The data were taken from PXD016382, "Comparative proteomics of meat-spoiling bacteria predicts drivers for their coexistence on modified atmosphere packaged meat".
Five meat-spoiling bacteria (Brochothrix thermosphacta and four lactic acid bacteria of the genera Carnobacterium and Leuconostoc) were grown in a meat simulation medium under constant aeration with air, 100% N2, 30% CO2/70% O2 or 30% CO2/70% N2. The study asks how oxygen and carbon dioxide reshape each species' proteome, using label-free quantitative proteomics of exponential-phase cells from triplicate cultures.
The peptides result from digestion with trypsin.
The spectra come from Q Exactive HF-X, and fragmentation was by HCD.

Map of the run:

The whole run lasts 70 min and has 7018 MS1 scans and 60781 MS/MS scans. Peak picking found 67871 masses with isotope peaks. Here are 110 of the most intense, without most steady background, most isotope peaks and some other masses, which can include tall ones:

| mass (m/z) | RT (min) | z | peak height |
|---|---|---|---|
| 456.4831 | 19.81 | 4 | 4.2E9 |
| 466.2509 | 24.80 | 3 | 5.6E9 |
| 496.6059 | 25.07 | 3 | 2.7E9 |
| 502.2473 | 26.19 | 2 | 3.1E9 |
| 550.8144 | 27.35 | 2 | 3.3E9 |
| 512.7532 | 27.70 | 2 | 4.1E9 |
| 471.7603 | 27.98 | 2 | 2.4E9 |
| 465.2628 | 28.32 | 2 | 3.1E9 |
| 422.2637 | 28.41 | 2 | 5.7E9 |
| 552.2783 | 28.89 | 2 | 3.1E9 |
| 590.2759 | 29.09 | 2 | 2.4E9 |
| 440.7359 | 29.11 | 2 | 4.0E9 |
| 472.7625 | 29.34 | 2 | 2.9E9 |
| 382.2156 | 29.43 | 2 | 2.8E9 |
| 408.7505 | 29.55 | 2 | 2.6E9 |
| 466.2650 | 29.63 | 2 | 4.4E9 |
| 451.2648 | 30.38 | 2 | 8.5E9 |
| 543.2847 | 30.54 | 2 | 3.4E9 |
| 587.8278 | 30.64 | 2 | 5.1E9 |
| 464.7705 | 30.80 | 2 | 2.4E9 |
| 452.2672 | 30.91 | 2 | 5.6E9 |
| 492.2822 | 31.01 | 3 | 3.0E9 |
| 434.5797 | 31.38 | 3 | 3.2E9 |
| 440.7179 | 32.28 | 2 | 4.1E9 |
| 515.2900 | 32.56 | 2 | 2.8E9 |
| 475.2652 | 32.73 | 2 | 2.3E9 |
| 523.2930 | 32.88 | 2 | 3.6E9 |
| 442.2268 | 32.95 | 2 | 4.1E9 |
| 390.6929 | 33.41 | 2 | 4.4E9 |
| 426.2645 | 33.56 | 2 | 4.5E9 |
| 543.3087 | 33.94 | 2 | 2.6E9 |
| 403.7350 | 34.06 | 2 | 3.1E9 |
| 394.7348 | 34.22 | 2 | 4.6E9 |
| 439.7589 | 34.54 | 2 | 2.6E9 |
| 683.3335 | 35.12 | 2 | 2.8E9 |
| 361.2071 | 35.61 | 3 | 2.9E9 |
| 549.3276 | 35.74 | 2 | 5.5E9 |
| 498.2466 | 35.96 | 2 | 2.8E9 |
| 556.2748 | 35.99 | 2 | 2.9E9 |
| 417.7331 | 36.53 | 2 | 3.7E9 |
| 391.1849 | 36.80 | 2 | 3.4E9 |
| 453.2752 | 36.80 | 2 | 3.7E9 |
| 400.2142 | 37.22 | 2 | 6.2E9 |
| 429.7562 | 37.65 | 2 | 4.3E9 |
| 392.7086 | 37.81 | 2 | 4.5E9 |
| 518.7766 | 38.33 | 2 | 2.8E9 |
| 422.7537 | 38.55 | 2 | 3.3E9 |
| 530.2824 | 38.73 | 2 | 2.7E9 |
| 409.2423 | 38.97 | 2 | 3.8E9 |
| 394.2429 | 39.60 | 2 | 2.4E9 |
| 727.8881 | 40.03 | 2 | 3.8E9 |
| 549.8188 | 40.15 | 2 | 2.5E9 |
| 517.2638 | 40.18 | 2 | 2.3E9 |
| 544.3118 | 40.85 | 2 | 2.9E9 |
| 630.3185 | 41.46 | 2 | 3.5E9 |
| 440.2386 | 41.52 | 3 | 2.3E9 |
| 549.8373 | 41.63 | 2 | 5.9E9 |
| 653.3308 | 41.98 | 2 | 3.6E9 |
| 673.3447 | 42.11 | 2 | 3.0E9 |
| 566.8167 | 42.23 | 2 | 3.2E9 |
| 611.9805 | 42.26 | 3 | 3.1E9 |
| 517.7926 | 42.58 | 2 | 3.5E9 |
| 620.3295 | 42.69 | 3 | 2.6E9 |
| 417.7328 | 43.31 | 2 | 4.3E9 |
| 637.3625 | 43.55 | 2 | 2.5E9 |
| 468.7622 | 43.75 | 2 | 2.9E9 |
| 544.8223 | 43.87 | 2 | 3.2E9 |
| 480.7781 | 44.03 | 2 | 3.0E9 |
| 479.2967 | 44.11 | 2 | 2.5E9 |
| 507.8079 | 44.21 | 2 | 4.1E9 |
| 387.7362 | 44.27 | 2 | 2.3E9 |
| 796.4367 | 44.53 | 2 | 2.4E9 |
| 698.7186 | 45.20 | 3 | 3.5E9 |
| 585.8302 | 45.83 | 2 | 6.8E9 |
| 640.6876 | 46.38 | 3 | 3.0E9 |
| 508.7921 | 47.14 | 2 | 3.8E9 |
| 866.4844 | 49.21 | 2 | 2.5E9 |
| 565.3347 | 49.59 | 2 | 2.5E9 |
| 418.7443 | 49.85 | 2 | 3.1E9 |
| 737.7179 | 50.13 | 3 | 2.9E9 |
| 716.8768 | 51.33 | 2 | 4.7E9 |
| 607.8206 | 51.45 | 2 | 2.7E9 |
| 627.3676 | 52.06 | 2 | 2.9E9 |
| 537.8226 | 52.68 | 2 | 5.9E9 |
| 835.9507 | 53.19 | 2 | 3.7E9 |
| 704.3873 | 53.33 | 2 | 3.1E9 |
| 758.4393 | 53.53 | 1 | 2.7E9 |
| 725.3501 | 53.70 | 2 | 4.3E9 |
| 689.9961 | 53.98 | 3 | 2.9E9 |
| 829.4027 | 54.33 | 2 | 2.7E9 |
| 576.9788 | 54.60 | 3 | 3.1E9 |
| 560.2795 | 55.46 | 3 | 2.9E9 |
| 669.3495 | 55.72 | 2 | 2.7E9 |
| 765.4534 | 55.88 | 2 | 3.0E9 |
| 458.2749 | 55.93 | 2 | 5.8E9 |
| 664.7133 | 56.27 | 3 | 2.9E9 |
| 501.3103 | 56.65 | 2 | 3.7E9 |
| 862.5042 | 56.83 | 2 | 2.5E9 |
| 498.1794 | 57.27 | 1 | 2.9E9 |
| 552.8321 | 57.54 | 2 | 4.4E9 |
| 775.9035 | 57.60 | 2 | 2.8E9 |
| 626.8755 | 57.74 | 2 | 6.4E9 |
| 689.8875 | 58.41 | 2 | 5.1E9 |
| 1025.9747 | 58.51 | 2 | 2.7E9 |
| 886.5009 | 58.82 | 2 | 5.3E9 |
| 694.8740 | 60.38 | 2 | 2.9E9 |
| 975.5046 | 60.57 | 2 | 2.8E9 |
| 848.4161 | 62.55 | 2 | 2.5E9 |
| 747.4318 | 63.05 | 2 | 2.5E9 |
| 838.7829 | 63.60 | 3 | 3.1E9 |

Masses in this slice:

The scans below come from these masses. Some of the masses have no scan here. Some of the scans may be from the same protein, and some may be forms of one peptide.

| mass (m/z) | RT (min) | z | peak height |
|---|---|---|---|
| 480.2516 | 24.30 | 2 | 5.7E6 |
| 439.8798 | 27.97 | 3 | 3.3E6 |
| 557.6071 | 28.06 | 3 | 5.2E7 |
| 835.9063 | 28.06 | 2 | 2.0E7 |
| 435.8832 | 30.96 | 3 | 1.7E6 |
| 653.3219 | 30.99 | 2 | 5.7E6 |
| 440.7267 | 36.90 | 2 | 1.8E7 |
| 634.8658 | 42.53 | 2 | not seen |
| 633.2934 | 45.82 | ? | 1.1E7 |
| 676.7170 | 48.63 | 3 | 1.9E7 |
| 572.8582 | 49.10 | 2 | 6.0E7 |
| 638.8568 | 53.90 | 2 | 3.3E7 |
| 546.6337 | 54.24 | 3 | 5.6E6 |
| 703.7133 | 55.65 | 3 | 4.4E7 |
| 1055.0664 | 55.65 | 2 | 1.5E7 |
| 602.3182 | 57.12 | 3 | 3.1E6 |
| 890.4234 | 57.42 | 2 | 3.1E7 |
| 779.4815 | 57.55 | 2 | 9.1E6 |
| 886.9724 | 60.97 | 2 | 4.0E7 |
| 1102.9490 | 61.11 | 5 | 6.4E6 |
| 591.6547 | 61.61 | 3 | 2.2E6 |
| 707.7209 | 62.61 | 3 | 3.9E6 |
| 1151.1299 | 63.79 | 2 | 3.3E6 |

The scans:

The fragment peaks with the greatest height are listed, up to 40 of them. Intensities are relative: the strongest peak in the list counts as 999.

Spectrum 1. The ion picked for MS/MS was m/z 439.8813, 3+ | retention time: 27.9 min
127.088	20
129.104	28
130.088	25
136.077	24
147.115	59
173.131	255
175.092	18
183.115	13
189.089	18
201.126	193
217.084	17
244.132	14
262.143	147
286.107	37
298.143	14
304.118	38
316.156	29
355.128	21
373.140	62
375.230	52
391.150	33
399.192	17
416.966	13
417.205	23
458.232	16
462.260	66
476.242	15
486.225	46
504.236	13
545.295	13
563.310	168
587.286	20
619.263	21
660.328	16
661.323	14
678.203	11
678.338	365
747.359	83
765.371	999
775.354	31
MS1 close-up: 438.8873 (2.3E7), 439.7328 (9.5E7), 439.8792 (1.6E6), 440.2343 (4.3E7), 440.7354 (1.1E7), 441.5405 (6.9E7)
Sequences that fit: none found

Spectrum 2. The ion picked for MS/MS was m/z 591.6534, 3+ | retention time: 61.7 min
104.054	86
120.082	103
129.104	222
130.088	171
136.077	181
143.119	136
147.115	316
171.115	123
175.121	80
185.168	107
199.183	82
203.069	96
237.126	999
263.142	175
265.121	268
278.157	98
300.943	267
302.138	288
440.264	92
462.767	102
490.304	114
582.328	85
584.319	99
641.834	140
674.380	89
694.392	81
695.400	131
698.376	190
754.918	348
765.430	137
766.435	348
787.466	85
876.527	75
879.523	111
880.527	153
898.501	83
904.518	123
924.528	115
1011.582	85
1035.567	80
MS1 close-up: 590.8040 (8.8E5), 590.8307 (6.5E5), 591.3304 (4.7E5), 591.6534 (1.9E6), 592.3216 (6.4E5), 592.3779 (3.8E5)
Sequences that fit:
1. TYLLDGWHLVEEAVK (confidence 0.99)
Peak assignments: y1-H2O at 129.104, y1-NH3 at 130.088, Y immonium at 136.077, internal AV-CO at 143.119, y1 at 147.115, internal AV at 171.115, a2 at 237.126, b2 at 265.121, y8++ at 462.767, y10++ at 584.319, y11++ at 641.834, y6 at 674.380, y12++ at 698.376, y13++ at 754.918, y7 at 787.466, y8 at 924.528

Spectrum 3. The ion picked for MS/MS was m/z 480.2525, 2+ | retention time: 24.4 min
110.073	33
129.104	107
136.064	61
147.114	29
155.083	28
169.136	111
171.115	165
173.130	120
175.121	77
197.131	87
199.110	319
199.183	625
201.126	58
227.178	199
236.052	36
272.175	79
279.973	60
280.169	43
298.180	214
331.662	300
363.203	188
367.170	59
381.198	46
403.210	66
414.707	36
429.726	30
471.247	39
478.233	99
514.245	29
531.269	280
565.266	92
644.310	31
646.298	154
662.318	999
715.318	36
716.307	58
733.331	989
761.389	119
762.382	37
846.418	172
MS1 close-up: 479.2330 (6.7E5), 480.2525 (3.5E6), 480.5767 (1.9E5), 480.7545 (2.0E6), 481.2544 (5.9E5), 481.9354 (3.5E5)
Sequences that fit:
1. ILSN[Deamidated]QNNR (confidence 0.99)
Peak assignments: internal LS-CO at 173.130, y1 at 175.121, a2 at 199.183, internal LS at 201.126, b2 at 227.178, y6++ at 367.170, y3 at 403.210, y7-H2O++ at 414.707, precursor-H2O++ at 471.247, y4-NH3 at 514.245, y4 at 531.269, y5 at 646.298, y6-H2O at 715.318, y6-NH3 at 716.307, y6 at 733.331, y7 at 846.418

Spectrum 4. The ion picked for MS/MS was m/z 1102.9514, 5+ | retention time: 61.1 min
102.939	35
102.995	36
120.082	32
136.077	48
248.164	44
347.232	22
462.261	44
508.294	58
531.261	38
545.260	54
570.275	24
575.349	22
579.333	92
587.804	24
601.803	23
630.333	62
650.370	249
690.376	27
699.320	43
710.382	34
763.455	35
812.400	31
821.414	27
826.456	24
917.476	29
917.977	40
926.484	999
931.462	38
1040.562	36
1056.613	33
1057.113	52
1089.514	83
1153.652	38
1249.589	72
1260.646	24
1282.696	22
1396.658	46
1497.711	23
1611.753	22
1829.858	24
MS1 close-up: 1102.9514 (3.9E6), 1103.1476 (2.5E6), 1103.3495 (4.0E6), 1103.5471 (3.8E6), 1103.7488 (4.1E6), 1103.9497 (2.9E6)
Sequences that fit: no peptide assigned

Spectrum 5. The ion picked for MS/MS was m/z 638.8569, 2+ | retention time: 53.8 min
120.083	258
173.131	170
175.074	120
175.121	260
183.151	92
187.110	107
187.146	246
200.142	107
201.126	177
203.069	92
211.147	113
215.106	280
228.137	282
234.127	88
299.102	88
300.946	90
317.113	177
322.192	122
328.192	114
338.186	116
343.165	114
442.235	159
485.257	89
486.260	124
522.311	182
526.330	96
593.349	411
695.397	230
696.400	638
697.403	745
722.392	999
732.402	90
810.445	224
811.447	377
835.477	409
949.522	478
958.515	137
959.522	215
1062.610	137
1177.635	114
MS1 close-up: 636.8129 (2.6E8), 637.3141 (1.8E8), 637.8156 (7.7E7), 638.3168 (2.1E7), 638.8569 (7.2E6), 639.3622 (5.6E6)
Sequences that fit:
1. VDLNIEAAIYR (confidence 0.99)
Peak assignments: y1 at 175.121, a2 at 187.110, internal LN-CO at 200.142, b2 at 215.106, internal LN at 228.137, b3 at 328.192, y2 at 338.186, internal DLN at 343.165, b4 at 442.235, y4 at 522.311, y5 at 593.349, y6 at 722.392, y7 at 835.477, y8 at 949.522, y9 at 1062.610, y10 at 1177.635

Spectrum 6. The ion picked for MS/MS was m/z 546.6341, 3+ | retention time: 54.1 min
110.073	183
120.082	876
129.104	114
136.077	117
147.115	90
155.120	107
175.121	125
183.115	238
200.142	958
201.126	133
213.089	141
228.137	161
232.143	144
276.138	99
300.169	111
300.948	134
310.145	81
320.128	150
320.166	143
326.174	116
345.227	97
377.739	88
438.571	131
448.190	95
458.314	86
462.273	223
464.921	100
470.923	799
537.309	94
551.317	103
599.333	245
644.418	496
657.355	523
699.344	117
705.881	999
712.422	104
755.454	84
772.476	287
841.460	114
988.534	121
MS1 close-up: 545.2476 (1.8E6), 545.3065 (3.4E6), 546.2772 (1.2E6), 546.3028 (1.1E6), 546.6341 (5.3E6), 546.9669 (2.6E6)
Sequences that fit:
1. NLPPDLFEIHSLSR (confidence 0.99)
Peak assignments: H immonium at 110.073, F immonium at 120.082, y1 at 175.121, internal SL-H2O at 183.115, a2 at 200.142, internal SL at 201.126, internal PD at 213.089, b2 at 228.137, y5++ at 300.169, internal PPD at 310.145, internal PDL at 326.174, y11+++ at 438.571, y4 at 462.273, y12+++ at 470.923, y9++ at 551.317, y5 at 599.333, y11++ at 657.355, internal PPDLFE at 699.344, y12++ at 705.881, y6 at 712.422, y7 at 841.460, y8 at 988.534

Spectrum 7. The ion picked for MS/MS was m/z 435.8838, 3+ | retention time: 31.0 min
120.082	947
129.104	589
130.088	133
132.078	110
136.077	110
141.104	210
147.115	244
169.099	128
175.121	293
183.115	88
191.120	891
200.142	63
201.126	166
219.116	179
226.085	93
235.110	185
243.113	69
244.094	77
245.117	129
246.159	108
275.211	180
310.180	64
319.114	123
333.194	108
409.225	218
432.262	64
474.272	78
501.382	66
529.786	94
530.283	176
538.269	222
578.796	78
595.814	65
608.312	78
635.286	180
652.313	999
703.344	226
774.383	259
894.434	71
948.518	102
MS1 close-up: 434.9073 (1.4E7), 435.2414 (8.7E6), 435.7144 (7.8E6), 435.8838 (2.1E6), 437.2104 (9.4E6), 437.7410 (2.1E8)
Sequences that fit:
1. GHYNIDSSVASR (confidence 0.90)
Peak assignments: Y immonium at 136.077, y1 at 175.121, y3 at 333.194, y4 at 432.262, y7-H2O at 703.344

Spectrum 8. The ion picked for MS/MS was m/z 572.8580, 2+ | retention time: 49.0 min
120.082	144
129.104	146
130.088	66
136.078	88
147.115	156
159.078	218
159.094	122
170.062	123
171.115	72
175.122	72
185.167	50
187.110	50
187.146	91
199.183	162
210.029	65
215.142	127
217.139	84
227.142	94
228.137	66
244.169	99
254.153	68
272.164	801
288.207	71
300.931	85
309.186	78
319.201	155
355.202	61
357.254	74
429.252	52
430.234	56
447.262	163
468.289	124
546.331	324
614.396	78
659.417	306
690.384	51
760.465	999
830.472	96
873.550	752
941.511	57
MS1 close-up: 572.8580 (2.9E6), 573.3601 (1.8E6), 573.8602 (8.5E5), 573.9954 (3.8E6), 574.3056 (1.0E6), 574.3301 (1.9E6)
Sequences that fit:
1. TGIITIVQTAK (confidence 0.99)
Peak assignments: y1-H2O at 129.104, y1-NH3 at 130.088, y1 at 147.115, b2 at 159.078, internal GI at 171.115, internal IT-CO at 187.146, internal IT at 215.142, internal VQ at 228.137, a3 at 244.169, b3-H2O at 254.153, b3 at 272.164, y3 at 319.201, y4-H2O at 429.252, y4-NH3 at 430.234, y4 at 447.262, b5-H2O at 468.289, y5 at 546.331, y6 at 659.417, y7 at 760.465, y8 at 873.550

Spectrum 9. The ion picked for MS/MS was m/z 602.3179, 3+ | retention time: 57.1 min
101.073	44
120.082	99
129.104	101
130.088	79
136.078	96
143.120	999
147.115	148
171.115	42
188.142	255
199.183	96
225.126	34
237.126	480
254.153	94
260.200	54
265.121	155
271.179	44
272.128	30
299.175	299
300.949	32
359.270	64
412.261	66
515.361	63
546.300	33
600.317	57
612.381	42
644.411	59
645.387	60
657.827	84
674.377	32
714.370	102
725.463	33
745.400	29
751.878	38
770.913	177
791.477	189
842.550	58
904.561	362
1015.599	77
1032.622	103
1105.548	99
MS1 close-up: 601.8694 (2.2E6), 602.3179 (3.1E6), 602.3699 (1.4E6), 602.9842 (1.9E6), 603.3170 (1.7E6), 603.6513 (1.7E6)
Sequences that fit:
1. TYLLDGW[Dioxidation]HLVEEAVK (confidence 0.35)
Peak assignments: y1-H2O at 129.104, y1-NH3 at 130.088, Y immonium at 136.078, y1 at 147.115, a2 at 237.126, b2 at 265.121, y10++ at 600.317, y11++ at 657.827, y6 at 674.377, y12++ at 714.370, y13++ at 770.913

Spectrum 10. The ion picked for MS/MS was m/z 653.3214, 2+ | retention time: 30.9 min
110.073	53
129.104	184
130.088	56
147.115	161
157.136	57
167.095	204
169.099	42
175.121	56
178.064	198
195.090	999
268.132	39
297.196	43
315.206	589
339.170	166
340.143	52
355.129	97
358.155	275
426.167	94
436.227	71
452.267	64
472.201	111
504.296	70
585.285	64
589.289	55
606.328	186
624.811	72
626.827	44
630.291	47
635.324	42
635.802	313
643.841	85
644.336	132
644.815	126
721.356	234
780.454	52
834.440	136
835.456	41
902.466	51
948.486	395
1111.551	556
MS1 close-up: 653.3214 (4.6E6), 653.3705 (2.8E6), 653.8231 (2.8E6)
Sequences that fit:
1. GHYNIDSSVASR (confidence 0.99)
Peak assignments: H immonium at 110.073, a2 at 167.095, y1 at 175.121, b2 at 195.090, b3-H2O at 340.143, b3 at 358.155, b4 at 472.201, b5 at 585.285, y6 at 606.328, y11++ at 624.811, y7 at 721.356, y8 at 834.440, y9 at 948.486, y10 at 1111.551

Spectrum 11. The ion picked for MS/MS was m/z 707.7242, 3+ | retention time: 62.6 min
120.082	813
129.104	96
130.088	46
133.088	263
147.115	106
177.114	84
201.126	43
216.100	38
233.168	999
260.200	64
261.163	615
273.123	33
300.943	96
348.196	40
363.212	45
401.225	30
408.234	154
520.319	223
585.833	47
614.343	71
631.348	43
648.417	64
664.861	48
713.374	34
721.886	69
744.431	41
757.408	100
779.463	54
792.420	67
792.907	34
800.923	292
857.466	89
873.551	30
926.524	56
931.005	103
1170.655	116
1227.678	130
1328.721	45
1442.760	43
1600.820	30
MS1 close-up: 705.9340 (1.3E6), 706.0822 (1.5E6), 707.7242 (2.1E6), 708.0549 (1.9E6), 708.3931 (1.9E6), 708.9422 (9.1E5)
Sequences that fit:
1. FLFISANTGPFFMKPYLK (confidence 0.99)
Peak assignments: F immonium at 120.082, y1-H2O at 129.104, y1-NH3 at 130.088, y1 at 147.115, internal IS at 201.126, internal NT at 216.100, a2 at 233.168, y2 at 260.200, b2 at 261.163, internal SAN at 273.123, internal FIS at 348.196, b3 at 408.234, y4 at 520.319, y9++ at 585.833, y10++ at 614.343, y5 at 648.417, y11++ at 664.861, y12-NH3++ at 713.374, y12++ at 721.886, y13++ at 757.408, y6 at 779.463, b14-H2O++ at 792.420, b14-NH3++ at 792.907, y14++ at 800.923, y15++ at 857.466, y7 at 926.524, y16++ at 931.005, y9 at 1170.655, y10 at 1227.678, y11 at 1328.721, y12 at 1442.760, y14 at 1600.820

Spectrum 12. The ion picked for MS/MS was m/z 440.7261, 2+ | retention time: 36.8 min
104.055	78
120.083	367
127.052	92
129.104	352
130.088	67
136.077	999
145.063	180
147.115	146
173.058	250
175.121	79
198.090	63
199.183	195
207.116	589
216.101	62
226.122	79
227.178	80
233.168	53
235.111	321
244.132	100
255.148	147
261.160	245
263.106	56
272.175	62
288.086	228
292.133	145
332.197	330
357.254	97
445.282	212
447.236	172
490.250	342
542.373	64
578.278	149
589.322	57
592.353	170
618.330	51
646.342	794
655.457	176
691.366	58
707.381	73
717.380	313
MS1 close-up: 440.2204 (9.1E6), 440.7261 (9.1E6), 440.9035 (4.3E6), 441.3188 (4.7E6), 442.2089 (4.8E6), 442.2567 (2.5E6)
Sequences that fit:
1. YAGVSMPR (confidence 0.99)
Peak assignments: M immonium at 104.055, Y immonium at 136.077, y1 at 175.121, a2 at 207.116, internal GVS-H2O at 226.122, b2 at 235.111, internal GVS at 244.132, y2-NH3 at 255.148, y2 at 272.175, b3 at 292.133, y4 at 490.250, y5 at 589.322, y6 at 646.342, y7 at 717.380

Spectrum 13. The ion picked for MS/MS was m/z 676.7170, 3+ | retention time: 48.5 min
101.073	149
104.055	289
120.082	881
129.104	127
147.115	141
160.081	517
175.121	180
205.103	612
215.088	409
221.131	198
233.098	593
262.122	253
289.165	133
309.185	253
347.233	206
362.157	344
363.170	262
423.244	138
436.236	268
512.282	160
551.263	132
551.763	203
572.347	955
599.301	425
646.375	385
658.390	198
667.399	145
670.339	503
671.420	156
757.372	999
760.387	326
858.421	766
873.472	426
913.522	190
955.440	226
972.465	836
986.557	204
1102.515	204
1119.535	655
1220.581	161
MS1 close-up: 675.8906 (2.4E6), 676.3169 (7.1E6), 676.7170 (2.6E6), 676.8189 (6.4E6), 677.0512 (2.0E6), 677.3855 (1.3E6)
Sequences that fit: unassigned

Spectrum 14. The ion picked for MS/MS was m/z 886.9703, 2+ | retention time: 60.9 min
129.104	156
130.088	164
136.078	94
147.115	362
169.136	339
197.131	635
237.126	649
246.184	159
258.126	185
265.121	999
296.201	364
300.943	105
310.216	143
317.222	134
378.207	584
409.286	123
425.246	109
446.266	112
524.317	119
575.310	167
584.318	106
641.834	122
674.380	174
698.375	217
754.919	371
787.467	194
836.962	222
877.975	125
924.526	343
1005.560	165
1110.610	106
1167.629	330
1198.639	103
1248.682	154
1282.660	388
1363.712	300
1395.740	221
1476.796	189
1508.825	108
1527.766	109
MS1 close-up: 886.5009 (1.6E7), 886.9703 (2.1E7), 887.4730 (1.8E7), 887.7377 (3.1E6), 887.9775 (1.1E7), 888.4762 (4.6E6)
The same neutral mass as scan 2, at another charge. Shared peaks include that scan's y1, y6, y7, y8, y10++, y11++, y12++ and y13++.
Sequences that fit:
1. TYLLDGWHLVEEAVK (confidence 0.90)
Peak assignments: y1-H2O at 129.104, y1-NH3 at 130.088, Y immonium at 136.078, y1 at 147.115, a2 at 237.126, y2 at 246.184, b2 at 265.121, y3 at 317.222, b3 at 378.207, y4 at 446.266, y5 at 575.310, y10++ at 584.318, y11++ at 641.834, y6 at 674.380, y12++ at 698.375, y13++ at 754.919, y7 at 787.467, precursor-H2O++ at 877.975, y8 at 924.526, y9 at 1110.610, y10 at 1167.629, b10 at 1198.639, y11 at 1282.660, y12 at 1395.740, y13 at 1508.825, b13 at 1527.766
Further peaks fit a co-eluting peptide: VPVIDGSVTELTATLEK [z=2] - b2 at 197.131, b3 at 296.201, b4 at 409.286, b5 at 524.317, y9 at 1005.560, y12 at 1248.682, y13 at 1363.712, y14 at 1476.796

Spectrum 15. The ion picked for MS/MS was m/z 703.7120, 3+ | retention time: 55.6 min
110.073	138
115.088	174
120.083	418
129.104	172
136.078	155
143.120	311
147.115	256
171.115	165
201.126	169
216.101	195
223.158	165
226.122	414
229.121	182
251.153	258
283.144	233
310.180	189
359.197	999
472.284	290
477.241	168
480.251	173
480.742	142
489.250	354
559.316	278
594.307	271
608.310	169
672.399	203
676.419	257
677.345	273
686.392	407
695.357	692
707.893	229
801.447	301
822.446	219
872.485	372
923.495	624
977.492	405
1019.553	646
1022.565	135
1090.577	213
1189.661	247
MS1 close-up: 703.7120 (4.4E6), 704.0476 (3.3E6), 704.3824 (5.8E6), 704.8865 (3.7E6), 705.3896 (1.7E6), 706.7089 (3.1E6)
Sequences that fit:
1. HIAGTNTPQGIFAEISLPDK (confidence 0.99)
Peak assignments: H immonium at 110.073, F immonium at 120.083, y1-H2O at 129.104, internal GI-CO at 143.120, y1 at 147.115, internal GI at 171.115, internal IS at 201.126, internal TN at 216.101, a2 at 223.158, internal PQ at 226.122, b2 at 251.153, internal PQG at 283.144, y3 at 359.197, y4 at 472.284, b10++ at 489.250, y5 at 559.316, b6 at 594.307, y6 at 672.399, b7-H2O at 677.345, b7 at 695.357, y13++ at 707.893, y7 at 801.447, y8 at 872.485, b10 at 977.492, y9 at 1019.553, b11 at 1090.577, y11 at 1189.661

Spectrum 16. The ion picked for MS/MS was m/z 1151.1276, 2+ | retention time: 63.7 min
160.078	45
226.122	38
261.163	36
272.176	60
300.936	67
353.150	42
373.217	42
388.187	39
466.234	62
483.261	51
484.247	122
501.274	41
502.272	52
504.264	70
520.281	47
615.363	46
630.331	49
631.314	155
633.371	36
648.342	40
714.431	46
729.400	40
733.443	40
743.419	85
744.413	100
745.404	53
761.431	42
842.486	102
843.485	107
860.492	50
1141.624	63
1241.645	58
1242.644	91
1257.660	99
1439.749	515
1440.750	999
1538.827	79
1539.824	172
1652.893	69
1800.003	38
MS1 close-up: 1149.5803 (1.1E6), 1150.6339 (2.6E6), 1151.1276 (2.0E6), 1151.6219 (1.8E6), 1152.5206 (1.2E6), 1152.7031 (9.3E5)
Sequences that fit: unassigned

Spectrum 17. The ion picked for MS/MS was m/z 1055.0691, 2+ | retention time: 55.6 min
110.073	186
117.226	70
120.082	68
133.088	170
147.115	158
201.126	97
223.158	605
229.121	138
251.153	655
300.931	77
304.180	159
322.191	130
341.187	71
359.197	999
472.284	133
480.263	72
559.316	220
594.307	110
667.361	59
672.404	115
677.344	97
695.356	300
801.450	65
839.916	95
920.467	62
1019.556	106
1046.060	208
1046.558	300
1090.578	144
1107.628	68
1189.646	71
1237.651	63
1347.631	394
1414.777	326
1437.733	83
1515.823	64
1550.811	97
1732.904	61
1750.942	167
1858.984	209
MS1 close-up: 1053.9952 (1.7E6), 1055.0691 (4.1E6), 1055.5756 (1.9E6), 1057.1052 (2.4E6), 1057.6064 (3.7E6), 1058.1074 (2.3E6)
The same neutral mass as scan 15, at another charge and at about the same time. Shared peaks include scan 15's b11, y1, y3, y4, y5, y6, y7 and y9.
Sequences that fit:
1. HIAGTNTPQGIFAEISLPDK (confidence 0.99)
Peak assignments: H immonium at 110.073, F immonium at 120.082, y1 at 147.115, internal IS at 201.126, a2 at 223.158, b2 at 251.153, b3-H2O at 304.180, b3 at 322.191, y3-H2O at 341.187, y3 at 359.197, y4 at 472.284, b5 at 480.263, y5 at 559.316, b6 at 594.307, a7 at 667.361, y6 at 672.404, b7-H2O at 677.344, b7 at 695.356, y7 at 801.450, b9 at 920.467, y9 at 1019.556, precursor-H2O++ at 1046.060, precursor-NH3++ at 1046.558, b11 at 1090.578, b12 at 1237.651, y13 at 1414.777, b14 at 1437.733, y14 at 1515.823, b15 at 1550.811, b17 at 1750.942, y18 at 1858.984

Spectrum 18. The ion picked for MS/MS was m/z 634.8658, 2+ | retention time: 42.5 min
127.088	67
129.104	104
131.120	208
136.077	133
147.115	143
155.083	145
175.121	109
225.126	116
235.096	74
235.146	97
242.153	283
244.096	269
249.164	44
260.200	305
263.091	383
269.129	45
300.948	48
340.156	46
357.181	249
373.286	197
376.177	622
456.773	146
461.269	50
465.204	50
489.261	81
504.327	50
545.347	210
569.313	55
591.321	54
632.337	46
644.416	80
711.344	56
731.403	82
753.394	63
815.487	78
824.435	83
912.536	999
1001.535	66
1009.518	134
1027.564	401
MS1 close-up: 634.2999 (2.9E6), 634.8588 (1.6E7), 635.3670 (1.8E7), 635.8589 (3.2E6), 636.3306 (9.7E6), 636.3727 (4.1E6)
Sequences that fit:
1. IQDPGNVGTLVR (confidence 0.90)
Peak assignments: internal PG-CO at 127.088, internal PG at 155.083, y1 at 175.121, b2-NH3 at 225.126, b2 at 242.153, internal QD at 244.096, internal PGN at 269.129, b3-NH3 at 340.156, b3 at 357.181, y9++ at 456.773, y5 at 545.347, y11-H2O++ at 569.313, y6 at 644.416, y8 at 815.487, y9 at 912.536, y10 at 1027.564

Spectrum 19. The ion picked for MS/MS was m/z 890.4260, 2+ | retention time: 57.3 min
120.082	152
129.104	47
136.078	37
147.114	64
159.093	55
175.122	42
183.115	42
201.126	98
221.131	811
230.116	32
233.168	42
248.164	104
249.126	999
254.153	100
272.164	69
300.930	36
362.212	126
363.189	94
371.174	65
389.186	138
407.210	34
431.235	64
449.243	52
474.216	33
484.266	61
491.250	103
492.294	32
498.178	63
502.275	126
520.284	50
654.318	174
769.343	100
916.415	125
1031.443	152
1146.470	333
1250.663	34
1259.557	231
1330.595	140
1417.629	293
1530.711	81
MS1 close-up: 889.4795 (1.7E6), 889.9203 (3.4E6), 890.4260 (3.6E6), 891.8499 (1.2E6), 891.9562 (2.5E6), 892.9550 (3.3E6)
Sequences that fit:
1. TFISALDDFDYQDTK selected as M+1 (confidence 0.99)
Peak assignments: F immonium at 120.082, y1-H2O at 129.104, Y immonium at 136.078, y1 at 147.114, internal IS-H2O at 183.115, internal IS at 201.126, a2 at 221.131, y2 at 248.164, b2 at 249.126, internal ISA-H2O at 254.153, internal ISA at 272.164, b3 at 362.212, y3 at 363.189, b4-H2O at 431.235, b4 at 449.243, y4 at 491.250, b5-H2O at 502.275, b5 at 520.284, y5 at 654.318, y6 at 769.343, y7 at 916.415, y8 at 1031.443, y9 at 1146.470, y10 at 1259.557, y11 at 1330.595, y12 at 1417.629, y13 at 1530.711

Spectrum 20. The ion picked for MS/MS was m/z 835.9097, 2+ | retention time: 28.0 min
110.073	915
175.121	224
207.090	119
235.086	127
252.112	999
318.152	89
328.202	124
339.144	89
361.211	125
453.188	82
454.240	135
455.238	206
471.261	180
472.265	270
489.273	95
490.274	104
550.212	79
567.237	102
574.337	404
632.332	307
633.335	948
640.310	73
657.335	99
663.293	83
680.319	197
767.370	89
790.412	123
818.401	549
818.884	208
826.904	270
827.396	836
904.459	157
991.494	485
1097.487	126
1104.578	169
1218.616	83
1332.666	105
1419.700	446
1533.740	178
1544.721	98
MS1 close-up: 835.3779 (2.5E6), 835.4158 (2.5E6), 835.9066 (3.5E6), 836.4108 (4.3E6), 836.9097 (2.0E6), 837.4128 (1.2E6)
Sequences that fit:
1. HNSNNLSNTDSQALR (confidence 0.99)
Peak assignments: H immonium at 110.073, y1 at 175.121, b2-NH3 at 235.086, b2 at 252.112, b3 at 339.144, b4 at 453.188, b5-NH3 at 550.212, b5 at 567.237, y5 at 574.337, b6-NH3 at 663.293, b6 at 680.319, y14++ at 767.370, y7 at 790.412, precursor-H2O++ at 826.904, precursor-NH3++ at 827.396, y8 at 904.459, y9 at 991.494, y10 at 1104.578, y11 at 1218.616, y12 at 1332.666, y13 at 1419.700, y14 at 1533.740

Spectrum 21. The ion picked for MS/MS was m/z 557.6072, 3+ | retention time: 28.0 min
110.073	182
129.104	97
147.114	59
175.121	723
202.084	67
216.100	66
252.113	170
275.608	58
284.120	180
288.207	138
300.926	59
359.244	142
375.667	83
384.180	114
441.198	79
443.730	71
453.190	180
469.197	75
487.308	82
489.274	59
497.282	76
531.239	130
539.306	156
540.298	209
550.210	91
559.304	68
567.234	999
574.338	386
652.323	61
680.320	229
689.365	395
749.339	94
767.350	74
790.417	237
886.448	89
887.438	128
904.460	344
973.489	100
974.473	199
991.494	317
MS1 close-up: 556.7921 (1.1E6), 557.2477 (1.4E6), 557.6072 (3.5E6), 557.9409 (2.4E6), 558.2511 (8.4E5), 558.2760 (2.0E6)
Same neutral mass as scan 20, at another charge and at about the same time. Recurring here: scan 20's b4, b5, b6, y1, y5, y7, y8 and y9.
Sequences that fit:
1. HNSNNLSNTDSQALR (confidence 0.99)
Peak assignments: H immonium at 110.073, y1 at 175.121, internal NS at 202.084, internal NT at 216.100, b2 at 252.113, b5-NH3++ at 275.608, b5++ at 284.120, y2 at 288.207, y3 at 359.244, b7-NH3++ at 375.667, b7++ at 384.180, b8++ at 441.198, y8-H2O++ at 443.730, b4 at 453.190, y4 at 487.308, b5-NH3 at 550.210, b5 at 567.234, y5 at 574.338, a6 at 652.323, b6 at 680.320, y6 at 689.365, b7-H2O at 749.339, b7 at 767.350, y7 at 790.417, y8-H2O at 886.448, y8-NH3 at 887.438, y8 at 904.460, y9-H2O at 973.489, y9-NH3 at 974.473, y9 at 991.494

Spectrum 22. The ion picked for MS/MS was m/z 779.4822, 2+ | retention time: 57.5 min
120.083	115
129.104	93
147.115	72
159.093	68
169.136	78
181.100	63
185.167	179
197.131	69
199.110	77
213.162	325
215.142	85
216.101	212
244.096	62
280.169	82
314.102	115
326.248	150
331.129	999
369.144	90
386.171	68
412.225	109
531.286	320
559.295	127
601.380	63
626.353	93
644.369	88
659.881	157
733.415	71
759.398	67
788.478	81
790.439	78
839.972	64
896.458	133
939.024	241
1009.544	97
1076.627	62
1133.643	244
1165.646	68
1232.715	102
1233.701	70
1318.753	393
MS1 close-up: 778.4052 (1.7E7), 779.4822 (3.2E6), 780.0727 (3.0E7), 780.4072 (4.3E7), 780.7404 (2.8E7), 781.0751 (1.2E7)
Sequences that fit:
1. IVIVGGTGFIGQGLVK (confidence 0.90)
Peak assignments: F immonium at 120.083, y1-H2O at 129.104, y1 at 147.115, a2 at 185.167, b2 at 213.162, internal GGT at 216.101, b3 at 326.248, y6 at 601.380, y11 at 1076.627, y12 at 1133.643, y13 at 1232.715

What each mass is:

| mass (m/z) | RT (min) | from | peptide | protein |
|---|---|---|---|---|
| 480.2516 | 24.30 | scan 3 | ILSN[Deamidated]QNNR | RNA methyltransferase (A0AB35FX70) |
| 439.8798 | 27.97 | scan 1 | unknown | - |
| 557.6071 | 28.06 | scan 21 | HNSNNLSNTDSQALR | Molecular chaperone (A0AB35FXB8) |
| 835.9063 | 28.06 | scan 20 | HNSNNLSNTDSQALR | Molecular chaperone (A0AB35FXB8) |
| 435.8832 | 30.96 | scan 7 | GHYNIDSSVASR | Molecular chaperone (A0AB35FXB8) |
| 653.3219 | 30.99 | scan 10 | GHYNIDSSVASR | Molecular chaperone (A0AB35FXB8) |
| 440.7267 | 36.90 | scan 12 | YAGVSMPR | Molecular chaperone (A0AB35FXB8) |
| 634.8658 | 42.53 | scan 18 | IQDPGNVGTLVR | RNA methyltransferase (A0AB35FX70) |
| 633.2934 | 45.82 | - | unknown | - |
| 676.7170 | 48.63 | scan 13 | unknown | - |
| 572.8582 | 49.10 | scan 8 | TGIITIVQTAK | Molecular chaperone (A0AB35FXB8) |
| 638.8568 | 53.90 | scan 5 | VDLNIEAAIYR | Molecular chaperone (A0AB35FXB8) |
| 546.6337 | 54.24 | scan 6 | NLPPDLFEIHSLSR | NAD-dependent epimerase/dehydratase family protein (A0AB35FXE3) |
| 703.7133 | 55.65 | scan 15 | HIAGTNTPQGIFAEISLPDK | RNA methyltransferase (A0AB35FX70) |
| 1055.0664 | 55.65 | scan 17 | HIAGTNTPQGIFAEISLPDK | RNA methyltransferase (A0AB35FX70) |
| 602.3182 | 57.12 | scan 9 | TYLLDGW[Dioxidation]HLVEEAVK (only a guess) | RNA methyltransferase (A0AB35FX70), if the peptide is right |
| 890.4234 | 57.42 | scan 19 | TFISALDDFDYQDTK selected as M+1 | Molecular chaperone (A0AB35FXB8) |
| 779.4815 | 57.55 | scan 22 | IVIVGGTGFIGQGLVK | NAD-dependent epimerase/dehydratase family protein (A0AB35FXE3) |
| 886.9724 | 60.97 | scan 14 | TYLLDGWHLVEEAVK | RNA methyltransferase (A0AB35FX70) |
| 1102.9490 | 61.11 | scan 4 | unknown | - |
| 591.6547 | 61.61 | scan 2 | TYLLDGWHLVEEAVK | RNA methyltransferase (A0AB35FX70) |
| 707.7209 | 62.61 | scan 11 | FLFISANTGPFFMKPYLK | NAD-dependent epimerase/dehydratase family protein (A0AB35FXE3) |
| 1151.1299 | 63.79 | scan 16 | unknown | - |

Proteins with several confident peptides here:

- Scans 2, 3, 14, 15, 17 and 18: 4 peptides of RNA methyltransferase (KII88_01625, A0AB35FX70). These scans cover residues 4-11, 29-43, 81-100 and 118-129 of its 257 residues. Scan 9 may belong here too.
- Scans 5, 7, 8, 10, 12, 19, 20 and 21: 6 peptides of Molecular chaperone (KII88_00655, A0AB35FXB8). These scans cover residues 28-35, 50-64, 79-93, 100-110, 112-123 and 155-165 of its 172 residues.
- Scans 6, 11 and 22: 3 peptides of NAD-dependent epimerase/dehydratase family protein (KII88_02010, A0AB35FXE3). These scans cover residues 9-38 and 112-129 of its 212 residues.